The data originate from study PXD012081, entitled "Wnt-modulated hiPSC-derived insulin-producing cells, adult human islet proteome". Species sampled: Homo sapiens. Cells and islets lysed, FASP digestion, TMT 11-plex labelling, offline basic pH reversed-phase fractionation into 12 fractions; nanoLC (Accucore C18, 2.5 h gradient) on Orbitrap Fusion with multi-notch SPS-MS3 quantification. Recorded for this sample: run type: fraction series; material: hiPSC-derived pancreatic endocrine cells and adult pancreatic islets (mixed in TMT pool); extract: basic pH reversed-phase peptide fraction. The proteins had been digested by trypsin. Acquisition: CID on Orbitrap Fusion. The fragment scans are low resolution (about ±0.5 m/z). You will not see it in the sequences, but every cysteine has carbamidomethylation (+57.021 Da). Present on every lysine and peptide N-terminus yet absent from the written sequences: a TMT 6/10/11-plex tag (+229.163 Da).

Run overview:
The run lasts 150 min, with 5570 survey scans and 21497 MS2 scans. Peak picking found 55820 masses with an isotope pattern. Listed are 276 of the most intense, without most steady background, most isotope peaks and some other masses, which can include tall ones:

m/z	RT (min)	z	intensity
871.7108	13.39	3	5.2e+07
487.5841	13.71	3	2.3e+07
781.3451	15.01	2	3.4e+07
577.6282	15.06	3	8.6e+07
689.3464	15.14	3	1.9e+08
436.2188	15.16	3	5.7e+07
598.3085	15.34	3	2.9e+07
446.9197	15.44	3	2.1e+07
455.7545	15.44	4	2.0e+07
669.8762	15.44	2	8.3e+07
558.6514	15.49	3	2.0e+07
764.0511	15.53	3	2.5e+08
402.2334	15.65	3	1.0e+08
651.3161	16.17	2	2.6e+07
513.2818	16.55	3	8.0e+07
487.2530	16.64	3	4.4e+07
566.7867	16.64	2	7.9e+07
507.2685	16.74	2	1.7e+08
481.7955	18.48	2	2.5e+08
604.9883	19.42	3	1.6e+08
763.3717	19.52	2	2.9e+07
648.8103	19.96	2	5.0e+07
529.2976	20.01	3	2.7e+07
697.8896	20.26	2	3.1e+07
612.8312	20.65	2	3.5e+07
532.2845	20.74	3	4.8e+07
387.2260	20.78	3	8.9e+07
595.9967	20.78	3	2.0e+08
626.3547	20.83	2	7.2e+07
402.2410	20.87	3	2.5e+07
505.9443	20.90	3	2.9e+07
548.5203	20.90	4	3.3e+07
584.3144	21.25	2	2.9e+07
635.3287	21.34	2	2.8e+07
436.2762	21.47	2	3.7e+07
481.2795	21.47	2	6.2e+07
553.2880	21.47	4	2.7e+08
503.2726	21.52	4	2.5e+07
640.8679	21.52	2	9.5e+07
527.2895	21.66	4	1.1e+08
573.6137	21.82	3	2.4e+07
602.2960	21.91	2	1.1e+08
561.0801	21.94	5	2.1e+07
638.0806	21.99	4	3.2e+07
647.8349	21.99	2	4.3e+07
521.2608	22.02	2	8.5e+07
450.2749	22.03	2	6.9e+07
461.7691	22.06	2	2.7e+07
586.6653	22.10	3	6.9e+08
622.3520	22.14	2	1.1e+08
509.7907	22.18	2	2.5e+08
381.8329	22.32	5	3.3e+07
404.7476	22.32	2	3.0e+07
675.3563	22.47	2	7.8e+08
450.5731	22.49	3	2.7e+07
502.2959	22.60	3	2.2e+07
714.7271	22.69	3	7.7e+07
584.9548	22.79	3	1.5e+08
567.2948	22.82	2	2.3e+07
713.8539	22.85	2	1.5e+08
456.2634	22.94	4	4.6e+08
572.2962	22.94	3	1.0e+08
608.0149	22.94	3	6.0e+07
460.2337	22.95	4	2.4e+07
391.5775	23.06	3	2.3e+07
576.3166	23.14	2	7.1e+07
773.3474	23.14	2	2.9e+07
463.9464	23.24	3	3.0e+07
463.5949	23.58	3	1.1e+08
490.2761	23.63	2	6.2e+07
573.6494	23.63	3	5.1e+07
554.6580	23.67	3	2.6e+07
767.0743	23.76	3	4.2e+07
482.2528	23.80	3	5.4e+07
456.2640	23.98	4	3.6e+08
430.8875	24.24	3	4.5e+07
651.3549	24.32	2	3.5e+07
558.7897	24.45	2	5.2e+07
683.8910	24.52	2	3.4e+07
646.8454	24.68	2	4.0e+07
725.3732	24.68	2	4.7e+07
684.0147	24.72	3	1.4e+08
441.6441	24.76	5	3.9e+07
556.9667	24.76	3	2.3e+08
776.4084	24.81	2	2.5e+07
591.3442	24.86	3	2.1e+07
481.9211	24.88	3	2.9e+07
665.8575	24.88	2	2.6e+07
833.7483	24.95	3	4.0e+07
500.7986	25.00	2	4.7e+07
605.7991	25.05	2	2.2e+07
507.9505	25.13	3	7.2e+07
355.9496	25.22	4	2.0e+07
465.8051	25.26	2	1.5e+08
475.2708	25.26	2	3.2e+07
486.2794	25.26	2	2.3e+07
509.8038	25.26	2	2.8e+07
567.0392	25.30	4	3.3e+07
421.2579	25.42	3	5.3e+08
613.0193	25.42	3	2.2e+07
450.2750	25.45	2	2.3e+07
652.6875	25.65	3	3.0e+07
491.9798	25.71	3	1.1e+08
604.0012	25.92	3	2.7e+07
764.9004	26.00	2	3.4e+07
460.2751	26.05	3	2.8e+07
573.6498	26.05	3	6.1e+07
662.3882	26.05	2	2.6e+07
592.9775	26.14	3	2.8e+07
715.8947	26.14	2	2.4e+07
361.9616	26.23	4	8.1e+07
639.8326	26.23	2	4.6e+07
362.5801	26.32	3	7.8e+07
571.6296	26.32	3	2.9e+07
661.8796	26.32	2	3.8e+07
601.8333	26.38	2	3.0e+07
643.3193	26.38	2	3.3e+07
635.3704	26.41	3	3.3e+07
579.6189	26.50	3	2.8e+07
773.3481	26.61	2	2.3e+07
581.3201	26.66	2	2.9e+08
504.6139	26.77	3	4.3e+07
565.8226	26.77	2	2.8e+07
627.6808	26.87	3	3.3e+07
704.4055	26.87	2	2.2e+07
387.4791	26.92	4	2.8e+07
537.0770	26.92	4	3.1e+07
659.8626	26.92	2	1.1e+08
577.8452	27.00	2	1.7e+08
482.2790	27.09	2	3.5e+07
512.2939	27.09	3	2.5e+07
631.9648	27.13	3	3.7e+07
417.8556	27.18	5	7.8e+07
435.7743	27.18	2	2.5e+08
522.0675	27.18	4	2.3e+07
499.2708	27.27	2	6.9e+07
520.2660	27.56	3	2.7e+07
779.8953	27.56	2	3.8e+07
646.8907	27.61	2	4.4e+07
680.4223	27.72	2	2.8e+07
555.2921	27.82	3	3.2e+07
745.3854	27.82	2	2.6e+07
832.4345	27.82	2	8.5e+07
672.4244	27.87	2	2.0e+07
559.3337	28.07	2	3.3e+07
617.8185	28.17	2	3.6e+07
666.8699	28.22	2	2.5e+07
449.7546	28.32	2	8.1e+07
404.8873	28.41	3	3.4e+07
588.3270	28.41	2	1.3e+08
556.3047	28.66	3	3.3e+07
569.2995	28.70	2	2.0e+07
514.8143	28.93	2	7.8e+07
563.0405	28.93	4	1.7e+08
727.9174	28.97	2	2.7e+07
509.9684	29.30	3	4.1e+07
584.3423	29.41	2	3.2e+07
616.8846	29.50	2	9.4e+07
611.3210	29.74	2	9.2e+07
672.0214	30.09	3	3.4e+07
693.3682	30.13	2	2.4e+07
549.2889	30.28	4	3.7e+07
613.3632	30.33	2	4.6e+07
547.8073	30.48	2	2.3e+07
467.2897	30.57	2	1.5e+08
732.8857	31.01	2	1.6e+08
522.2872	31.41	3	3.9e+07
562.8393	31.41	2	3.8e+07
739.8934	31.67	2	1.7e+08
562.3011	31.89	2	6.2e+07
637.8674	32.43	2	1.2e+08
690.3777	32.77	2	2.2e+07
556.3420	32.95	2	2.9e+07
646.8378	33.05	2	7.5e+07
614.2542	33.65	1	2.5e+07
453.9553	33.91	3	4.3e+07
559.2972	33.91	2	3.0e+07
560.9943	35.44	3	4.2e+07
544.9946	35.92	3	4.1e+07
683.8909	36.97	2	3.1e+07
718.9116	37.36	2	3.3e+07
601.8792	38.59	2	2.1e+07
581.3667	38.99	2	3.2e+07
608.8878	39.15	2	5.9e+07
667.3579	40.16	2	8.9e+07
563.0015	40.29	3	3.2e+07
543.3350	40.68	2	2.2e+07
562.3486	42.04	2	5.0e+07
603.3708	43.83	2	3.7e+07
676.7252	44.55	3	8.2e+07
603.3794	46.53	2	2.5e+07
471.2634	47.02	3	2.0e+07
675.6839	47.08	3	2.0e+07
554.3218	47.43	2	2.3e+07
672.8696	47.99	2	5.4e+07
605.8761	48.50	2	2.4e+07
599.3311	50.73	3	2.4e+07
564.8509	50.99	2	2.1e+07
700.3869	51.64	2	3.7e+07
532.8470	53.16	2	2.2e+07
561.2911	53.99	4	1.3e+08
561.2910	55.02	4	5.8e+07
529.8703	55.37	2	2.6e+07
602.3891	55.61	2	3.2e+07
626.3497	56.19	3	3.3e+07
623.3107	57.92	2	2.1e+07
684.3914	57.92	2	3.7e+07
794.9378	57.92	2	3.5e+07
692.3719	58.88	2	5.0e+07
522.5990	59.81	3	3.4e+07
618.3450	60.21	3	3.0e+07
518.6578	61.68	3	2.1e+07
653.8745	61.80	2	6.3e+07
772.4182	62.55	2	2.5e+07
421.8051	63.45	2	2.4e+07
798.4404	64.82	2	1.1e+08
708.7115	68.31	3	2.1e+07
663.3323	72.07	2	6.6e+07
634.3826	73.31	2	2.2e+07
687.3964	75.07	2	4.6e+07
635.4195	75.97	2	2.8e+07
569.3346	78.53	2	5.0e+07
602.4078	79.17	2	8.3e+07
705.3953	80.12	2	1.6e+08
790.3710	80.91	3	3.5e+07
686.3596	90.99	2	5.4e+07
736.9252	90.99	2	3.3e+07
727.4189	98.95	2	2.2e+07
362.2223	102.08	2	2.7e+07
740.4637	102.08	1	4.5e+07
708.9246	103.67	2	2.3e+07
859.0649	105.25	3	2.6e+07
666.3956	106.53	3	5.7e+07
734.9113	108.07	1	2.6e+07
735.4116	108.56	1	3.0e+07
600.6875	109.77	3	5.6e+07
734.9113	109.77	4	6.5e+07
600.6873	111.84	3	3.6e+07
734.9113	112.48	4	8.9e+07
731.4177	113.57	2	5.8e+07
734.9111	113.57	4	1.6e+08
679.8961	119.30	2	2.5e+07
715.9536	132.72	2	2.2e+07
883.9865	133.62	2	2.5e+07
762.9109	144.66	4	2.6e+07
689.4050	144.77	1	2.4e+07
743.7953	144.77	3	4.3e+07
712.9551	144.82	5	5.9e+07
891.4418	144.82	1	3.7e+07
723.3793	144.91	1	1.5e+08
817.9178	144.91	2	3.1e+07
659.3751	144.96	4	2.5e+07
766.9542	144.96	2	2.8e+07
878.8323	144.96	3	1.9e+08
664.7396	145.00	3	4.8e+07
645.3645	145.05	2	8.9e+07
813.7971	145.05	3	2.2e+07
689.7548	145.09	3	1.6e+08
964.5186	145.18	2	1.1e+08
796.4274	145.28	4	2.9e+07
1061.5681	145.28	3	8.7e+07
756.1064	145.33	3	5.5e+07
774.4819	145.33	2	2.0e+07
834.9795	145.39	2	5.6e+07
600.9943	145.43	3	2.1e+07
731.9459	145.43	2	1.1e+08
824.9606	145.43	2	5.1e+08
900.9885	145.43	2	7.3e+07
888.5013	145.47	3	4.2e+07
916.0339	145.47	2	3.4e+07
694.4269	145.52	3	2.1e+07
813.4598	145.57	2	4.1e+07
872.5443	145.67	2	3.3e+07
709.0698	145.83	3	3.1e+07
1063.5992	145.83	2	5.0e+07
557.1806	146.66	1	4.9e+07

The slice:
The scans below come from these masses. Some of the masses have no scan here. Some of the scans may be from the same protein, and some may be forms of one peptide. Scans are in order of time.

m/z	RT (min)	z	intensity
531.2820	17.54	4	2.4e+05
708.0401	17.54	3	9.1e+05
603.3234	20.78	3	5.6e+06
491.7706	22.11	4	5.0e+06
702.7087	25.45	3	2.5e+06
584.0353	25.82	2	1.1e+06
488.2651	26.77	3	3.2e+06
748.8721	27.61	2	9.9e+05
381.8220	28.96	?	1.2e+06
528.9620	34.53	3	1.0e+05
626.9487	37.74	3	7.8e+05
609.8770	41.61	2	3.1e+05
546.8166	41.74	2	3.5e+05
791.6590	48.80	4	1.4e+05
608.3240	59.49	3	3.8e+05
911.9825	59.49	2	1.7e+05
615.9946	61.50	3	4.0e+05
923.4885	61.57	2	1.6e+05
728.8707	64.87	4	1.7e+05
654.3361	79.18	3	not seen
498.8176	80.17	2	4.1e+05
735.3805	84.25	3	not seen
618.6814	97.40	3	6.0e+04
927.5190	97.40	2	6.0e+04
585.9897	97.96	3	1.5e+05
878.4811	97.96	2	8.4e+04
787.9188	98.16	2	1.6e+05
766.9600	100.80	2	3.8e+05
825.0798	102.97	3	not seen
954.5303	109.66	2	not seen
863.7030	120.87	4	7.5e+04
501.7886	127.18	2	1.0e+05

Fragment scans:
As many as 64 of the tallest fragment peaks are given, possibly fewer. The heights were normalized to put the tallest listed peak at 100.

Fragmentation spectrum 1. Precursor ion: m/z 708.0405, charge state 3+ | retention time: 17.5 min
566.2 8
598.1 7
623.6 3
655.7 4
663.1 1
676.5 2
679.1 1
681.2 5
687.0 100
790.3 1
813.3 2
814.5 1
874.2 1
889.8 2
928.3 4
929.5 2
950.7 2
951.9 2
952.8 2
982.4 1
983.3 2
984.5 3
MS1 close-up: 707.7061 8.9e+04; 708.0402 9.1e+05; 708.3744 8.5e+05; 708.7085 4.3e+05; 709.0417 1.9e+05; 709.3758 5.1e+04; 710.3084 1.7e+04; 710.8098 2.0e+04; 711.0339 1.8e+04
Top candidate: DAQGPDDAKM[Oxidation]NEK
Probability correct: 90%
Interpreted peaks: 598.1: y6++, 813.3: b6+, 928.3: b7+, 681.2: b5-NH3+

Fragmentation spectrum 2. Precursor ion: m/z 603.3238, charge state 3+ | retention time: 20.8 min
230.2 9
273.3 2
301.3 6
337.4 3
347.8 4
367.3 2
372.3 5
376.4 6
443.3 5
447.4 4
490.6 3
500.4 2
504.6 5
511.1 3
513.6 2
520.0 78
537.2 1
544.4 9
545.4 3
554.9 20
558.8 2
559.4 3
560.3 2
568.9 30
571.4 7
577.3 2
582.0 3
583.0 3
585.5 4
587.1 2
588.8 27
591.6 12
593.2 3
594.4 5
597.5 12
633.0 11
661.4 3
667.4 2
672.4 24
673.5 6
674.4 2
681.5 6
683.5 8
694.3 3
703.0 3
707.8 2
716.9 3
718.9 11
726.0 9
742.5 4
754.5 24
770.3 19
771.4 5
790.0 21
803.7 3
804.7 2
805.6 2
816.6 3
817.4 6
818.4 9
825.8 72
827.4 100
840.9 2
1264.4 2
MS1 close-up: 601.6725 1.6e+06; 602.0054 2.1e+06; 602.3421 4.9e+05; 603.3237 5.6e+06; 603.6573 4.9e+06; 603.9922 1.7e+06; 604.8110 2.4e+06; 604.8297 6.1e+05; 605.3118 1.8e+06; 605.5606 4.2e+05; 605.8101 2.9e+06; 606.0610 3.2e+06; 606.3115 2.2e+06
Top candidate: NISQELNM[Oxidation]EQK
Probability correct: 45%
Interpreted peaks: 376.4: y1+, 568.9: y7++, 633.0: y8++, 544.4: b3+, 672.4: b4+, 588.8: b8++, 716.9: b10++, 597.5: parent-H2O+++, 545.4: b3+ M+1, 673.5: b4+ M+1

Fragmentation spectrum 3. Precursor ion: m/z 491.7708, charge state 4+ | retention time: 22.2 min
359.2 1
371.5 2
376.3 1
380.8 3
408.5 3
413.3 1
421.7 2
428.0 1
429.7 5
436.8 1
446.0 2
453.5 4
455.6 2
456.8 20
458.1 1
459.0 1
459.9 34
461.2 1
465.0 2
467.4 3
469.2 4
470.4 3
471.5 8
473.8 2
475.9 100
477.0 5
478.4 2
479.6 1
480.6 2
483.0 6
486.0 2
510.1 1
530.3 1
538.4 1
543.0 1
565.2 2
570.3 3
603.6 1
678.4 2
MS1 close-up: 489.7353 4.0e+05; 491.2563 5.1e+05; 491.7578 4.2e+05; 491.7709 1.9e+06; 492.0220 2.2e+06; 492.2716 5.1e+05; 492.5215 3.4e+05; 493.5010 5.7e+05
Top candidate: M[Oxidation]GNKPHM[Oxidation]IQVYR
Probability correct: 90%
Interpreted peaks: 565.2: y4+, 678.4: y5+, 570.3: b6++

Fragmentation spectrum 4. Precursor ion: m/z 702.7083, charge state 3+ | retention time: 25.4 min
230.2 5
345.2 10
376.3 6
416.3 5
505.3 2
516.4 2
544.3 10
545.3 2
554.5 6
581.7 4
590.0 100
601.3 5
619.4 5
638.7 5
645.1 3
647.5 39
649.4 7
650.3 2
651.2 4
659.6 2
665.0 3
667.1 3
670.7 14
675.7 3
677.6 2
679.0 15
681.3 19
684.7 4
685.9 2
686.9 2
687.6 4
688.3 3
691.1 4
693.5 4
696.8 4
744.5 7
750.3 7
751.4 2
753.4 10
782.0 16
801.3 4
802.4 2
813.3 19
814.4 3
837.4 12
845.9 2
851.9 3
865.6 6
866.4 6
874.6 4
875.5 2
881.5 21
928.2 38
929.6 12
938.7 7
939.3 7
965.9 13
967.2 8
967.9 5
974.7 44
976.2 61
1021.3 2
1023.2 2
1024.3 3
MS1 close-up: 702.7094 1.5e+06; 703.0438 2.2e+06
Against scan 1, the neutral mass is about 16.00 Da lighter. Shared peaks include that scan's b6+ and b7+. Moved by the same mass, divided by the ion's charge: that scan's y6++ to 590.0.
Top candidate: DAQGPDDAKMNEK
Probability correct: 99%
Interpreted peaks: 376.3: y1+, 505.3: y2+, 619.4: y3+, 750.3: y4+, 590.0: y6++, 647.5: y7++, 753.4: y9++, 782.0: y10++, 845.9: y11++, 881.5: y12++, 345.2: b1+, 416.3: b2+, 544.3: b3+, 813.3: b6+, 928.2: b7+, 679.0: b9++, 801.3: b11++, 681.3: b5-NH3+, 516.4: a3+, 837.4: y11-NH3++ or y11-H2O++, 545.3: b3+ M+1, 751.4: y4+ M+1, 814.4: b6+ M+1

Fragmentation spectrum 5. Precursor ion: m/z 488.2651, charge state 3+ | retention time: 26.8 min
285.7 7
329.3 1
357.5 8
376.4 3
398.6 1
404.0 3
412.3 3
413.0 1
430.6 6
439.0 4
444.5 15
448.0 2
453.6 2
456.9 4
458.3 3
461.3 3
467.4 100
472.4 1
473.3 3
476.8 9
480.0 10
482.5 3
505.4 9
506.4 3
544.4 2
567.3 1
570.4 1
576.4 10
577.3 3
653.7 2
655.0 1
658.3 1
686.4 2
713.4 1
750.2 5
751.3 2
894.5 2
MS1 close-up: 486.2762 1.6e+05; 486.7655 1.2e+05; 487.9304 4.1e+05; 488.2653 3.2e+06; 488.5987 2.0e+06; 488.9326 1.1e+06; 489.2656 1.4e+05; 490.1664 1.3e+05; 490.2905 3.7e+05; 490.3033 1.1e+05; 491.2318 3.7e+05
Top candidate: M[Oxidation]ELMHAEK
Probability correct: 60%
Other candidates: MELM[Oxidation]HAEK (prob. 40%)
These differ only in where the modification sits.
Interpreted peaks for the first candidate: 376.4: y1+, 505.4: y2+, 576.4: y3+, 713.4: y4+, 750.2: b4+, 444.5: b5++, 480.0: b6++, 482.5: parent-H2O+++, 577.3: y3+ M+1, 751.3: b4+ M+1

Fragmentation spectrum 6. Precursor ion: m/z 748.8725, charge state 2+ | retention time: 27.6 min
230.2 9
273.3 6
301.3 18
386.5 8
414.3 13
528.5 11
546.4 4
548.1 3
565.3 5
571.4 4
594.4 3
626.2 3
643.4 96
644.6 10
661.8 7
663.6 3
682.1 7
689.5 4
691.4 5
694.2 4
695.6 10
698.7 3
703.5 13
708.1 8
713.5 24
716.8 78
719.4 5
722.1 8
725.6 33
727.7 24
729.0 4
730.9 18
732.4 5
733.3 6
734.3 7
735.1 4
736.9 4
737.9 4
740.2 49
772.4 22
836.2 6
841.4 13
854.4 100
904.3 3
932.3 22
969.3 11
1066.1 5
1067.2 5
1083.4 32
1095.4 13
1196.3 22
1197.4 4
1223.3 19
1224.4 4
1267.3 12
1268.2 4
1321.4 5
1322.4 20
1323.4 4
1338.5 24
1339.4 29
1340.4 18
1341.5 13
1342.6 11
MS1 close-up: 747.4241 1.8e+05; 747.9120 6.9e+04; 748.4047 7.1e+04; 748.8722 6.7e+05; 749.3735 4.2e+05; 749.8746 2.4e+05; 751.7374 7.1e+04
Top candidate: AINDECYQVR
Probability correct: 99%
Interpreted peaks: 565.3: y4+, 725.6: y5+, 854.4: y6+, 969.3: y7+, 1083.4: y8+, 1196.3: y9+, 301.3: b1+, 414.3: b2+, 528.5: b3+, 643.4: b4+, 772.4: b5+, 932.3: b6+, 1095.4: b7+, 1223.3: b8+, 1322.4: b9+, 836.2: y6-H2O+, 626.2: b4-NH3+, 273.3: a1+, 740.2: parent-H2O++, 644.6: b4+ M+1, 1197.4: y9+ M+1, 1224.4: b8+ M+1, 1323.4: b9+ M+1

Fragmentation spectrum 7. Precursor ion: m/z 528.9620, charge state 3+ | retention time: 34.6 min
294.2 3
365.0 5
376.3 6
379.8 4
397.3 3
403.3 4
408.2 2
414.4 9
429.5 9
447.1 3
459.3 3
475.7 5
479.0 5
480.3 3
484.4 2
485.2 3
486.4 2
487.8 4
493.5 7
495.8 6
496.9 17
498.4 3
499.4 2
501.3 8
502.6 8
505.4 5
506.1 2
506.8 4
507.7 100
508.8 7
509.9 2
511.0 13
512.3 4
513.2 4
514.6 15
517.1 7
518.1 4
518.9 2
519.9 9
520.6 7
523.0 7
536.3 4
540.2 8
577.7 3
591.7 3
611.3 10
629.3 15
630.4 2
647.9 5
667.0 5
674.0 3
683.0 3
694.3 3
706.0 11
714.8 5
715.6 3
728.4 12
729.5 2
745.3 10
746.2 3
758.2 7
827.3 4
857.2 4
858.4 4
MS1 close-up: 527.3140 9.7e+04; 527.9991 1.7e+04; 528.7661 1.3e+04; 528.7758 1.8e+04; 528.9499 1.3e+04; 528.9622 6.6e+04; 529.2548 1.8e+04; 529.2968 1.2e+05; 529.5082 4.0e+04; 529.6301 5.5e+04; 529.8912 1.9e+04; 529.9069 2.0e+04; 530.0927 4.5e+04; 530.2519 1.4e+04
Top candidate: QTAVVVM[Oxidation]AHLDR
Probability correct: 99%
Interpreted peaks: 540.2: y4+, 611.3: y5+, 429.5: y7++, 459.3: b2+, 629.3: b4+, 728.4: b5+, 414.4: b6++, 706.0: b11++, 513.2: b3-NH3+, 630.4: b4+ M+1, 729.5: b5+ M+1

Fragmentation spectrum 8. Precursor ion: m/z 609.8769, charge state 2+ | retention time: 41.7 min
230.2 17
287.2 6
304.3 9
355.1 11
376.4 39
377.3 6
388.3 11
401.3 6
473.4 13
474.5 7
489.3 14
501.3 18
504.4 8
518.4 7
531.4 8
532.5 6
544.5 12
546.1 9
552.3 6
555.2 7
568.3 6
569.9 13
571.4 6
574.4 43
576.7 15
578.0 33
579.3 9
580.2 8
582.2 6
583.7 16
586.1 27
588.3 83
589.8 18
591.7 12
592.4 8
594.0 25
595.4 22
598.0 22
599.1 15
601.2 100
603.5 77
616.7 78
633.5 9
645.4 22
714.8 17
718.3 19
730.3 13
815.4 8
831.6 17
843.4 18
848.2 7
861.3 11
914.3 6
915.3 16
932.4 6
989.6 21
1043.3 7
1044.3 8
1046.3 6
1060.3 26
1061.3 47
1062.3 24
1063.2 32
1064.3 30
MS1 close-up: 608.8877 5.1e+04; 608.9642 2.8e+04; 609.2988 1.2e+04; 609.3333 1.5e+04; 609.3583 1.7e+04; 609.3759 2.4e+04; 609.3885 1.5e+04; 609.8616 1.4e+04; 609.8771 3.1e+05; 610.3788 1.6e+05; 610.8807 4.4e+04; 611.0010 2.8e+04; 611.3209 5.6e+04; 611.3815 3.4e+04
Top candidate: GTLDNLK
Probability correct: 99%
Interpreted peaks: 376.4: y1+, 489.3: y2+, 603.5: y3+, 718.3: y4+, 831.6: y5+, 287.2: b1+, 388.3: b2+, 501.3: b3+, 730.3: b5+, 843.4: b6+, 473.4: a3+, 601.2: parent-H2O++, 377.3: y1+ M+1

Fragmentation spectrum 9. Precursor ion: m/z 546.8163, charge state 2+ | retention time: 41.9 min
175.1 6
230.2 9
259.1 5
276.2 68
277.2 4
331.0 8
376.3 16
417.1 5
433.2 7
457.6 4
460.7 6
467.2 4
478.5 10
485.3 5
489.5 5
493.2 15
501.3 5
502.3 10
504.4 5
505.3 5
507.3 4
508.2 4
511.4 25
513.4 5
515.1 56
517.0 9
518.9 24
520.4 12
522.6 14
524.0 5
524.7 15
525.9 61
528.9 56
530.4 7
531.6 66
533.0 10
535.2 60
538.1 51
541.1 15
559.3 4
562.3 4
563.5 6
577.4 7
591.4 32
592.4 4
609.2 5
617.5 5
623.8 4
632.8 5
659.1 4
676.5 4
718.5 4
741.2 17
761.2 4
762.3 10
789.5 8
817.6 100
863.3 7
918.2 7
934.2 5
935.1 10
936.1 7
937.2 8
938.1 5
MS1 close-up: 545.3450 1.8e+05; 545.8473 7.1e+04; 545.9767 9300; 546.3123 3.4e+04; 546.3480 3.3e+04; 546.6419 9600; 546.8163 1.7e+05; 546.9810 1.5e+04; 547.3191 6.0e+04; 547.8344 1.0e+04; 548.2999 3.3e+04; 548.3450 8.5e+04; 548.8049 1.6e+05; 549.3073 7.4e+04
Top candidate: TFLPETR
Probability correct: 80%
Interpreted peaks: 175.1: y1+, 276.2: y2+, 502.3: y4+, 762.3: y6+, 478.5: b2+, 591.4: b3+, 817.6: b5+, 259.1: y2-NH3+, 485.3: y4-NH3+, 563.5: a3+, 789.5: a5+, 538.1: parent-H2O++, 592.4: b3+ M+1

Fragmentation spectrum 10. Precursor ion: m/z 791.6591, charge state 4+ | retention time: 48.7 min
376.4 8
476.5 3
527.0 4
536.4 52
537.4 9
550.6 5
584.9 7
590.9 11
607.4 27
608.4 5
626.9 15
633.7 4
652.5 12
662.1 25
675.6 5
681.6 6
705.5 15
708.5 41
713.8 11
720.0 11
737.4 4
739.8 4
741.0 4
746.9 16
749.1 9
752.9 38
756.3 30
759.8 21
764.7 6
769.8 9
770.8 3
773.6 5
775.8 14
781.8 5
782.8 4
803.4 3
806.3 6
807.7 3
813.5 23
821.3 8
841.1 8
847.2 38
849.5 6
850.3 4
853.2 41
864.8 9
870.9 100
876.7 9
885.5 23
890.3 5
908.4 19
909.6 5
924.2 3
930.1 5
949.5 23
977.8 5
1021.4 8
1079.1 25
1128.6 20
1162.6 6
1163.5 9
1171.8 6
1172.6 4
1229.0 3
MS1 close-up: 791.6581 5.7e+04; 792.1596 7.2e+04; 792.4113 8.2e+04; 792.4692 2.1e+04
Top candidate: KGGSYTQAASSDSAQGSDVSLTACK
Probability correct: 99%
Interpreted peaks: 376.4: y1+, 536.4: y2+, 607.4: y3+, 708.5: y4+, 908.4: y6+, 476.5: b5++, 527.0: b6++, 590.9: b7++, 662.1: b9++, 705.5: b10++, 749.1: b11++, 885.5: b14++, 949.5: b15++, 1079.1: b18++, 1128.6: b19++, 803.4: y5-H2O+, 1162.6: b7-H2O+, 841.1: b13-H2O++, 876.7: b14-H2O++, 537.4: y2+ M+1, 608.4: y3+ M+1, 909.6: y6+ M+1

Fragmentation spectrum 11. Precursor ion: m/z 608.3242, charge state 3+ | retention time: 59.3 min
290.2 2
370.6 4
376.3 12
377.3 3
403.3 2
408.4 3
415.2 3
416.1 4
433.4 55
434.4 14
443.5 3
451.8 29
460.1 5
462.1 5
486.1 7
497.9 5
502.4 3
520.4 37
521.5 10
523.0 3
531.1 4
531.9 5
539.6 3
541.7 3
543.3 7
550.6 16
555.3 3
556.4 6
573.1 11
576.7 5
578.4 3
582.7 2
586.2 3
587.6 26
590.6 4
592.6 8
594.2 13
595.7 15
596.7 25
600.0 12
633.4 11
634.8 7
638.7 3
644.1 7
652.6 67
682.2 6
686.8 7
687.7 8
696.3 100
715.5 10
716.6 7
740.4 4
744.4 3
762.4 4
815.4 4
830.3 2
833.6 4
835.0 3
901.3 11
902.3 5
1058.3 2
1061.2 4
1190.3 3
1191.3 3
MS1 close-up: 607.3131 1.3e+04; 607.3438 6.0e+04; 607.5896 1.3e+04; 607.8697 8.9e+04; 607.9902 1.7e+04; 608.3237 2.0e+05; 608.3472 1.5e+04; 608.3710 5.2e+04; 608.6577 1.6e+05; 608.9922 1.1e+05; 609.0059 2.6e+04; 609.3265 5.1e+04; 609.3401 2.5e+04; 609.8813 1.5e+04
Top candidate: AAALCNACELSGK
Probability correct: 99%
Interpreted peaks: 376.3: y1+, 433.4: y2+, 520.4: y3+, 633.4: y4+, 443.5: b3+, 556.4: b4+, 901.3: b7+, 595.7: b9++, 652.6: b10++, 502.4: y3-H2O+, 715.5: b12-H2O++, 377.3: y1+ M+1, 434.4: y2+ M+1, 521.5: y3+ M+1, 902.3: b7+ M+1

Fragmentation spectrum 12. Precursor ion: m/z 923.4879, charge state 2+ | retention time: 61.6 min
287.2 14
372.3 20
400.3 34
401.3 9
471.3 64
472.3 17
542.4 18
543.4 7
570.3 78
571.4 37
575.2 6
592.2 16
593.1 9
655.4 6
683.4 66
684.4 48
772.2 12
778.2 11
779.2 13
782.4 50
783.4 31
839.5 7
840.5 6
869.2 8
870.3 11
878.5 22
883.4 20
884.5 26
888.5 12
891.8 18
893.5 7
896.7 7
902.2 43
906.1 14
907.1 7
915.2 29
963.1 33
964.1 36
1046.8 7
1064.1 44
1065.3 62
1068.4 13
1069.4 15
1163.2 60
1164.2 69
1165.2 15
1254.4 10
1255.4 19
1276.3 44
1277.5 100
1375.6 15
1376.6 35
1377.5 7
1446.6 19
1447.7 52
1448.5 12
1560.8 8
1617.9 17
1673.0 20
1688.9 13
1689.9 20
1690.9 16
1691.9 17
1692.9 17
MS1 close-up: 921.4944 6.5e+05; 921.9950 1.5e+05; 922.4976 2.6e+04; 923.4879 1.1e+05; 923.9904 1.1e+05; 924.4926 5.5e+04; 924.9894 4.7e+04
Top candidate: GIAVIVTGQGEQCER
Probability correct: 99%
Interpreted peaks: 592.2: y4+, 778.2: y6+, 906.1: y7+, 963.1: y8+, 1064.1: y9+, 1163.2: y10+, 1276.3: y11+, 1375.6: y12+, 1446.6: y13+, 287.2: b1+, 400.3: b2+, 471.3: b3+, 570.3: b4+, 683.4: b5+, 782.4: b6+, 883.4: b7+, 1068.4: b9+, 1254.4: b11+, 575.2: y4-NH3+, 372.3: a2+, 542.4: a4+, 655.4: a5+, 915.2: parent-NH3++, 401.3: b2+ M+1, 472.3: b3+ M+1, 571.4: b4+ M+1, 783.4: b6+ M+1, 907.1: y7+ M+1

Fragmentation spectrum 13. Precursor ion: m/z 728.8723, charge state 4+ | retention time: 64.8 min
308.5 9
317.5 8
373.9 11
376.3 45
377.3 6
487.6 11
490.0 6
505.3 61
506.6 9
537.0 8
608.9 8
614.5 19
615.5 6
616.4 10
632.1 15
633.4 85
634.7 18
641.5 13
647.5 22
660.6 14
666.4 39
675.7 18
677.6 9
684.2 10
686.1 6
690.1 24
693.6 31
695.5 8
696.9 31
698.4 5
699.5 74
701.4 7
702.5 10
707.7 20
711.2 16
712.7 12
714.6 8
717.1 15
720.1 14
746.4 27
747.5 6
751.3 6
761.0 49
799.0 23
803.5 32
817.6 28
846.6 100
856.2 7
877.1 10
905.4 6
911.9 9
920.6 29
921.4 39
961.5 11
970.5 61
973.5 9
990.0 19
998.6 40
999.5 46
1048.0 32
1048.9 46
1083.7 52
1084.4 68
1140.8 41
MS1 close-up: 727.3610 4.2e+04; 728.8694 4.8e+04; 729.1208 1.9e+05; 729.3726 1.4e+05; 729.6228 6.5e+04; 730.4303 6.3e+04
Top candidate: HIDCAHVYQNEN[Deamidated]EVGVAIQEK
Probability correct: 55%
Other candidates: HIDCAHVYQN[Deamidated]ENEVGVAIQEK (prob. 25%); HIDCAHVYQ[Deamidated]NENEVGVAIQEK (prob. 10%); HIDCAHVYQNENEVGVAIQEK with an M+1 precursor (prob. 5%)
Interpreted peaks for the first candidate: 376.3: y1+, 505.3: y2+, 633.4: y3+, 317.5: y3++, 746.4: y4+, 373.9: y4++, 817.6: y5+, 973.5: y7+, 537.0: y8++, 677.6: b9++, 490.0: b10+++, 799.0: b11++, 921.4: b13++, 614.5: b13+++, 970.5: b14++, 647.5: b14+++, 666.4: b15+++, 1048.9: b16++, 699.5: b16+++, 1084.4: b17++, 1140.8: b18++, 761.0: b18+++, 803.5: b19+++, 846.6: b20+++, 616.4: y3-NH3+, 911.9: b13-H2O++, 961.5: b14-H2O++, 990.0: b15-H2O++, 377.3: y1+ M+1, 747.5: y4+ M+1

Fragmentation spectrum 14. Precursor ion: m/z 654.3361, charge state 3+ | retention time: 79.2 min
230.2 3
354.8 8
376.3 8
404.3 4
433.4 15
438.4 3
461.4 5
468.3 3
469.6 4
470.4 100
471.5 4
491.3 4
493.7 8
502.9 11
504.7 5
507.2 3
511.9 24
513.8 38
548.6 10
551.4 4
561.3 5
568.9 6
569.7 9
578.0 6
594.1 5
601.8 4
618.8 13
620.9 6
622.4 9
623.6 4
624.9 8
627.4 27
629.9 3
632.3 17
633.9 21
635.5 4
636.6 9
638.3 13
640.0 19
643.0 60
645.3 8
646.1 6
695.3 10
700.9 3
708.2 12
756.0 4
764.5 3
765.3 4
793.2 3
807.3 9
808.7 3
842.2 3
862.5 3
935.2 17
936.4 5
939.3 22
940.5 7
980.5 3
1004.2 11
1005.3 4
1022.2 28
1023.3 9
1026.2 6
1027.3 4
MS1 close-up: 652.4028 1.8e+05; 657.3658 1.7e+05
Top candidate: no peptide assigned

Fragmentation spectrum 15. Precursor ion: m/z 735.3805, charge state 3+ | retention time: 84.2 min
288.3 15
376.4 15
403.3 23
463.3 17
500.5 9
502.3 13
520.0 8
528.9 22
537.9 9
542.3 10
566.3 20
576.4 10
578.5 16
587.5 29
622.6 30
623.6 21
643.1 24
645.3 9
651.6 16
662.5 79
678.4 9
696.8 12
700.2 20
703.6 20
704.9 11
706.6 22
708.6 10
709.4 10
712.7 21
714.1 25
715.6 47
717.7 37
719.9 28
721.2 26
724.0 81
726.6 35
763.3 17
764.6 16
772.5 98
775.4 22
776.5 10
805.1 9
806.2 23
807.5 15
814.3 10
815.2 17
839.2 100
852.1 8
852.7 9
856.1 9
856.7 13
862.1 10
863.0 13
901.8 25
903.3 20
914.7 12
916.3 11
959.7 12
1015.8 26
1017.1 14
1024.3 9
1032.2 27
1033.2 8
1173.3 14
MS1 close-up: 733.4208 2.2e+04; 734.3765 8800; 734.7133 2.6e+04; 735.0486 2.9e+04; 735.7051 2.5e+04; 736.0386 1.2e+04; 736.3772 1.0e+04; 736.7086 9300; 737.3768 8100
Top candidate: SPQTNGTTGVEQICVDIR
Probability correct: 99%
Interpreted peaks: 288.3: y2+, 403.3: y3+, 502.3: y4+, 662.5: y5+, 775.4: y6+, 903.3: y7+, 566.3: y9++, 724.0: y13++, 542.3: b3+, 814.3: b6+, 651.6: b11++, 715.6: b12++, 852.1: b14++, 645.3: y11++ or y5-NH3+, 776.5: y6+ M+1

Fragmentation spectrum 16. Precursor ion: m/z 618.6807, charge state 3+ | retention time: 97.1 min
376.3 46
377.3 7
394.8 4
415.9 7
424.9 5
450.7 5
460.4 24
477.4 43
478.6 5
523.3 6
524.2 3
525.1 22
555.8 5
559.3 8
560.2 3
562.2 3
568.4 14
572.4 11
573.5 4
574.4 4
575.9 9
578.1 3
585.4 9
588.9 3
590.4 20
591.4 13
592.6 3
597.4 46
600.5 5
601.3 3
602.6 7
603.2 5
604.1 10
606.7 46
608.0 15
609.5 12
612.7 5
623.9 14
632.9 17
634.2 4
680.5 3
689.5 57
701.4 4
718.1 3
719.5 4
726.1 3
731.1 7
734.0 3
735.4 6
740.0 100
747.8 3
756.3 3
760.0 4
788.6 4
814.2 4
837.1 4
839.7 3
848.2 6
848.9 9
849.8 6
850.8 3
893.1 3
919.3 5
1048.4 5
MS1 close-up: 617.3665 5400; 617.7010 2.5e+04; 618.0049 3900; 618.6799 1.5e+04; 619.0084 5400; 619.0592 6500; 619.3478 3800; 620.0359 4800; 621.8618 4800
Top candidate: SM[Oxidation]GLTLAESELTK
Probability correct: 99%
Interpreted peaks: 376.3: y1+, 477.4: y2+, 590.4: y3+, 719.5: y4+, 735.4: b5+, 525.1: b8++, 568.4: b9++, 632.9: b10++, 689.5: b11++, 740.0: b12++, 572.4: y3-H2O+, 559.3: b9-H2O++, 623.9: b10-H2O++, 460.4: b7++ or y2-NH3+, 377.3: y1+ M+1, 573.5: y3-H2O+ M+1

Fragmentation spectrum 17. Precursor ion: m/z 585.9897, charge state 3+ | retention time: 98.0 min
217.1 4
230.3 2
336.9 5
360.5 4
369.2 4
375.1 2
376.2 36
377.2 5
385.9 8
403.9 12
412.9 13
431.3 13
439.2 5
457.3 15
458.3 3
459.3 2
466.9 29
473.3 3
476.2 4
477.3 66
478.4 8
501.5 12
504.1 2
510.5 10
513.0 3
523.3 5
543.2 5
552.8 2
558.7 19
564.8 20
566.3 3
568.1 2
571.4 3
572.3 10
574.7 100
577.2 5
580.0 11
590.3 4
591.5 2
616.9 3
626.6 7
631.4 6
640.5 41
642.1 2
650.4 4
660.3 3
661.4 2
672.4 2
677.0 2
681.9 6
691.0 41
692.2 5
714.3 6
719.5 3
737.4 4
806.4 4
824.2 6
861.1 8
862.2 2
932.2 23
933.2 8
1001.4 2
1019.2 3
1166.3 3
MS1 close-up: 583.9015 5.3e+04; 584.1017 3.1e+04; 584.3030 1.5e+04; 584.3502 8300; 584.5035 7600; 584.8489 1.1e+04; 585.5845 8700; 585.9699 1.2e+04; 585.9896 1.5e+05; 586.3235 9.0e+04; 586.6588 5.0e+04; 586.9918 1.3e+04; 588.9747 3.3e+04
Top candidate: QVPCFASM[Oxidation]LTK
Probability correct: 99%
Interpreted peaks: 376.2: y1+, 477.3: y2+, 590.3: y3+, 737.4: y4+, 412.9: y5++, 650.4: y9++, 457.3: b2+, 714.3: b4+, 431.3: b5++, 932.2: b6+, 466.9: b6++, 510.5: b7++, 640.5: b9++, 691.0: b10++, 572.3: y3-H2O+, 719.5: y4-H2O+, 403.9: y5-H2O++, 501.5: b7-H2O++, 574.7: b8-H2O++, 580.0: parent-H2O+++, 377.2: y1+ M+1, 458.3: b2+ M+1, 478.4: y2+ M+1, 591.5: y3+ M+1, 933.2: b6+ M+1

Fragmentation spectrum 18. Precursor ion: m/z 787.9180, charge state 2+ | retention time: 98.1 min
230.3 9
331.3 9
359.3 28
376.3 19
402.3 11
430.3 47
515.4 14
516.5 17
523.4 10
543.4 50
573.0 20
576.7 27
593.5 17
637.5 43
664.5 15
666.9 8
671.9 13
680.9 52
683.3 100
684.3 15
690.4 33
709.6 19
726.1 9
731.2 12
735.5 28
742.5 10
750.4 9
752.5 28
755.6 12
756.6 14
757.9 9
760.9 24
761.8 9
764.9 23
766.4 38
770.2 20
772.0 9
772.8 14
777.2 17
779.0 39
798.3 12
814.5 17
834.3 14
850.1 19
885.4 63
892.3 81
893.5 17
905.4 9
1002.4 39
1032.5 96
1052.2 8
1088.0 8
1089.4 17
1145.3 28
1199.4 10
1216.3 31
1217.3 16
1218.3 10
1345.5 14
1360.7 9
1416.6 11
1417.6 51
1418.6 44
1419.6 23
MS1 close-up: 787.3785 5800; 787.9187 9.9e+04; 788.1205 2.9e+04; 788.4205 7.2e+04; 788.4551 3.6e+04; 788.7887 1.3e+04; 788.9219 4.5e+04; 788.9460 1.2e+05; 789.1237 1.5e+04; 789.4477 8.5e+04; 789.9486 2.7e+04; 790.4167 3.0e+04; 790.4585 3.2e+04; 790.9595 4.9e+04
Top candidate: EAIFSDCFK
Probability correct: 99%
Interpreted peaks: 376.3: y1+, 523.4: y2+, 683.3: y3+, 798.3: y4+, 885.4: y5+, 1032.5: y6+, 1145.3: y7+, 1216.3: y8+, 359.3: b1+, 430.3: b2+, 543.4: b3+, 690.4: b4+, 892.3: b6+, 1199.4: b8+, 331.3: a1+, 402.3: a2+, 515.4: a3+, 779.0: parent-H2O++, 684.3: y3+ M+1, 1217.3: y8+ M+1

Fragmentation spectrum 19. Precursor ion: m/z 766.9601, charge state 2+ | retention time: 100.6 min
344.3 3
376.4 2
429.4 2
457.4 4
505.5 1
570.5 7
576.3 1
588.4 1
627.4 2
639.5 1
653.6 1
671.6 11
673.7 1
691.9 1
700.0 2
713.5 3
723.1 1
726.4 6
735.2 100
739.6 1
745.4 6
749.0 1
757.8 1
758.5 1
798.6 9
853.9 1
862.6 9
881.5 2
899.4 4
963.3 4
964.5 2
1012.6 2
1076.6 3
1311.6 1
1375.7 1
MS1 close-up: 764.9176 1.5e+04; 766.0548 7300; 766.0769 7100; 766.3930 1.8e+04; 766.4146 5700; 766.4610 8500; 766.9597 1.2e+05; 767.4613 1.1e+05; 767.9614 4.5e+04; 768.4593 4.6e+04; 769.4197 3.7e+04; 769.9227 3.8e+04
Top candidate: NLLTPLM[Oxidation]EK
Probability correct: 99%
Interpreted peaks: 376.4: y1+, 862.6: y5+, 1076.6: y7+, 344.3: b1+, 457.4: b2+, 570.5: b3+, 671.6: b4+

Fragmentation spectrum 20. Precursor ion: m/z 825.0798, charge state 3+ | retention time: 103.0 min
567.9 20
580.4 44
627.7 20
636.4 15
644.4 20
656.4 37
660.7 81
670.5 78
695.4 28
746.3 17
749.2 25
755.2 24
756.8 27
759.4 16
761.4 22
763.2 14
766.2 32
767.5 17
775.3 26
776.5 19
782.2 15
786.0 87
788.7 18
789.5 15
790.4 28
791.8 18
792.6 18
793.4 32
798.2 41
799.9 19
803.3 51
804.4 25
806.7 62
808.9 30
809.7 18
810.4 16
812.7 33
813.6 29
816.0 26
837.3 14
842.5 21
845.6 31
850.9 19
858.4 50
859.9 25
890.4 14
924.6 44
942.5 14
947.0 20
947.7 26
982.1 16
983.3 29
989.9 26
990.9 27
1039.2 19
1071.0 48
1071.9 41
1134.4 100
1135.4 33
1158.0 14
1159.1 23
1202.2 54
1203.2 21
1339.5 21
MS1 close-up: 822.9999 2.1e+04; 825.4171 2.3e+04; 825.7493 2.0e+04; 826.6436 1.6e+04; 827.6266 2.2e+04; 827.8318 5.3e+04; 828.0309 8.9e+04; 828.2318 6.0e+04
Top candidate: SYCDNLGYHPLSAADFGK
Probability correct: 99%
Interpreted peaks: 580.4: y3+, 695.4: y4+, 766.2: y5+, 837.3: y6+, 924.6: y7+, 1134.4: y9+, 567.9: y9++, 636.4: y10++, 746.3: y12++, 803.3: y13++, 859.9: y14++, 755.2: b4+, 1339.5: b9+, 670.5: b9++, 775.3: b11++, 947.7: b15++, 1135.4: y9+ M+1

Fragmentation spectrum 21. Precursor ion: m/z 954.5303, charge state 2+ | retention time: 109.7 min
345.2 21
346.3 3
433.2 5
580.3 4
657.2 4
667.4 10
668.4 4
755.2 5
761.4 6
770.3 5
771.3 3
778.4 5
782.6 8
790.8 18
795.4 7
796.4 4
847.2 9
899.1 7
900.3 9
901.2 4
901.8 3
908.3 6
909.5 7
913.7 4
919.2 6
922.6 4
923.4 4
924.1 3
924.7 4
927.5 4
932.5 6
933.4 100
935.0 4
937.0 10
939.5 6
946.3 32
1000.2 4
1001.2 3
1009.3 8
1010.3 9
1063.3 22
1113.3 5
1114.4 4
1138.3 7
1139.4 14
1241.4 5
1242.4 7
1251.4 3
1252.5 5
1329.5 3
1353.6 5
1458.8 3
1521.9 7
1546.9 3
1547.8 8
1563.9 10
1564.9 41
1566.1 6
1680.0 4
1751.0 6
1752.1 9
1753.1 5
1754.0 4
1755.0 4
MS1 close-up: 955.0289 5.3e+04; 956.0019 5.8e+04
Top candidate: DPNTIETLQSFGK
Probability correct: 99%
Interpreted peaks: 433.2: y2+, 580.3: y3+, 667.4: y4+, 795.4: y5+, 908.3: y6+, 1563.9: y12+, 345.2: b1+, 657.2: b4+, 770.3: b5+, 1241.4: b9+, 778.4: y5-NH3+, 1546.9: y12-NH3+, 1458.8: b11-NH3+, 946.3: parent-NH3++, 668.4: y4+ M+1, 771.3: b5+ M+1, 796.4: y5+ M+1

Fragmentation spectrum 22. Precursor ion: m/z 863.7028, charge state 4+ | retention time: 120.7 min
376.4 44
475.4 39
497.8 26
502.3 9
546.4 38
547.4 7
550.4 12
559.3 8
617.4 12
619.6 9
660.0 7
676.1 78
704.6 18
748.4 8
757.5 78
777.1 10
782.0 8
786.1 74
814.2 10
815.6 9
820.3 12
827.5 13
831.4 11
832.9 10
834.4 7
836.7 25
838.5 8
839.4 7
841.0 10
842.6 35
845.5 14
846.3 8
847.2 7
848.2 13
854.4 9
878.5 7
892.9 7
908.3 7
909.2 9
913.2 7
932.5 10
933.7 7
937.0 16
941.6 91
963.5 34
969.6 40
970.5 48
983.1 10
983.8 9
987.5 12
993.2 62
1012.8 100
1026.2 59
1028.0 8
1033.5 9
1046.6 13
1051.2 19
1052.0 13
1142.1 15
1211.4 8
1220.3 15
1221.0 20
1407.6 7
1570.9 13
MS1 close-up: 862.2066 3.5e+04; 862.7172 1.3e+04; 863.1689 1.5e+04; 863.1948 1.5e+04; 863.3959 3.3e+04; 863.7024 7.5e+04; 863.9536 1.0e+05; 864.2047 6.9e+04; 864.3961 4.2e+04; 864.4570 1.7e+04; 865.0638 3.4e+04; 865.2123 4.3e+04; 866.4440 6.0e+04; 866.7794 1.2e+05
Top candidate: GPTSGPQSAPQIYGPPQYNIQYSSSAAVK
Probability correct: 90%
Interpreted peaks: 376.4: y1+, 475.4: y2+, 546.4: y3+, 617.4: y4+, 704.6: y5+, 878.5: y7+, 892.9: y14++, 970.5: y16++, 1052.0: y17++, 1221.0: y20++, 854.4: b7+, 1012.8: b9+, 619.6: b11++, 676.1: b12++, 757.5: b13++, 1570.9: b14+, 786.1: b14++, 834.4: b15++, 1142.1: b20++, 777.1: b14-H2O++, 941.6: b8+ or y15++, 547.4: y3+ M+1

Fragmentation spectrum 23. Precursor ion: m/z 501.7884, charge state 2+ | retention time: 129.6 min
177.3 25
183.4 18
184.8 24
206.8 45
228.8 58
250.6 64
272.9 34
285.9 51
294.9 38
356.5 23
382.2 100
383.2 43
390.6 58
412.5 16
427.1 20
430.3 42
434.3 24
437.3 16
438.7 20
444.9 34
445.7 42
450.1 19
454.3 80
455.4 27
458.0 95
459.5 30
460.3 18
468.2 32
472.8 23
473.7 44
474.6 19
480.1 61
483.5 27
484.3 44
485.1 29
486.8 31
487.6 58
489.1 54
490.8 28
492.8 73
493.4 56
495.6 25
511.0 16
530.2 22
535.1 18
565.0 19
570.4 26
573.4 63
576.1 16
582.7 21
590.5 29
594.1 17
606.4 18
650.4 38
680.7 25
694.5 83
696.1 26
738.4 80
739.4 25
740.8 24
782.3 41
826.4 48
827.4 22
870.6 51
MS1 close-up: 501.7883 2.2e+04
Top candidate: not identified

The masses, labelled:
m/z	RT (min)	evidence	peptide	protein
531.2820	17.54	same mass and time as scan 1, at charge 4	DAQGPDDAKM[Oxidation]NEK	PDS5B
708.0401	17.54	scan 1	DAQGPDDAKM[Oxidation]NEK	PDS5B
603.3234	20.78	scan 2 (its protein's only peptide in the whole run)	NISQELNM[Oxidation]EQK (only a guess)	PHF14, if the peptide is right (rests on one peptide)
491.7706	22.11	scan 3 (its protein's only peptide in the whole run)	M[Oxidation]GNKPHM[Oxidation]IQVYR	ATP13A1 (rests on one peptide)
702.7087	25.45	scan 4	DAQGPDDAKMNEK	PDS5B
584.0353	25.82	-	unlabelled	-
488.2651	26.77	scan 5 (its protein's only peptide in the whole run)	M[Oxidation]ELMHAEK (site uncertain)	UTP6 (rests on one peptide)
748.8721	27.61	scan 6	AINDECYQVR	PDS5B
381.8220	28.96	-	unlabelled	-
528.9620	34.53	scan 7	QTAVVVM[Oxidation]AHLDR	HERC2
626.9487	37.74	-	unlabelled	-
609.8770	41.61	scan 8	GTLDNLK	ECD
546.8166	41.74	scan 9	TFLPETR (uncertain)	ECD, if the peptide is right
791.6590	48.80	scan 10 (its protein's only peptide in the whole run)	KGGSYTQAASSDSAQGSDVSLTACK	HLA-A (rests on one peptide)
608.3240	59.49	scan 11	AAALCNACELSGK	TRAPPC11
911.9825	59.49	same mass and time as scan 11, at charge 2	AAALCNACELSGK	TRAPPC11
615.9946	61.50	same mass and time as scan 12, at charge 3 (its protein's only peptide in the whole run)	GIAVIVTGQGEQCER	SPAST (rests on one peptide)
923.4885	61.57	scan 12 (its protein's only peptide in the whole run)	GIAVIVTGQGEQCER	SPAST (rests on one peptide)
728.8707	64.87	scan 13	HIDCAHVYQNEN[Deamidated]EVGVAIQEK (modification uncertain)	AKR1B1
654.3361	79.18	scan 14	unlabelled	-
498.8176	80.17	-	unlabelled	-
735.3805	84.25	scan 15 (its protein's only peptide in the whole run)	SPQTNGTTGVEQICVDIR	GPM6B (rests on one peptide)
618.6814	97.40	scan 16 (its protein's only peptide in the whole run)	SM[Oxidation]GLTLAESELTK	ARHGEF12 (rests on one peptide)
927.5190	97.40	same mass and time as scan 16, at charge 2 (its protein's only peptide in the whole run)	SM[Oxidation]GLTLAESELTK	ARHGEF12 (rests on one peptide)
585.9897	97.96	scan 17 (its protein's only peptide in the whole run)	QVPCFASM[Oxidation]LTK	CASP6 (rests on one peptide)
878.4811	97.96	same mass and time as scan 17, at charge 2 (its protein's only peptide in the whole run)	QVPCFASM[Oxidation]LTK	CASP6 (rests on one peptide)
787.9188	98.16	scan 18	EAIFSDCFK	ARHGAP29
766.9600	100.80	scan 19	NLLTPLM[Oxidation]EK	XPOT
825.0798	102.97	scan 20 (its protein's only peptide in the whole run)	SYCDNLGYHPLSAADFGK	RFX7 (rests on one peptide)
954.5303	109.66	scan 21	DPNTIETLQSFGK	PITRM1
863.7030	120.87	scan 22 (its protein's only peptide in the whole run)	GPTSGPQSAPQIYGPPQYNIQYSSSAAVK	ERBIN (rests on one peptide)
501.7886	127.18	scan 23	unlabelled	-

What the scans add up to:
- Scans 1, 4 and 6: 2 peptides of Sister chromatid cohesion protein PDS5 homolog B (PDS5B, Q9NTI5). These scans cover residues 910-919 and 1052-1064 of its 1447 residues.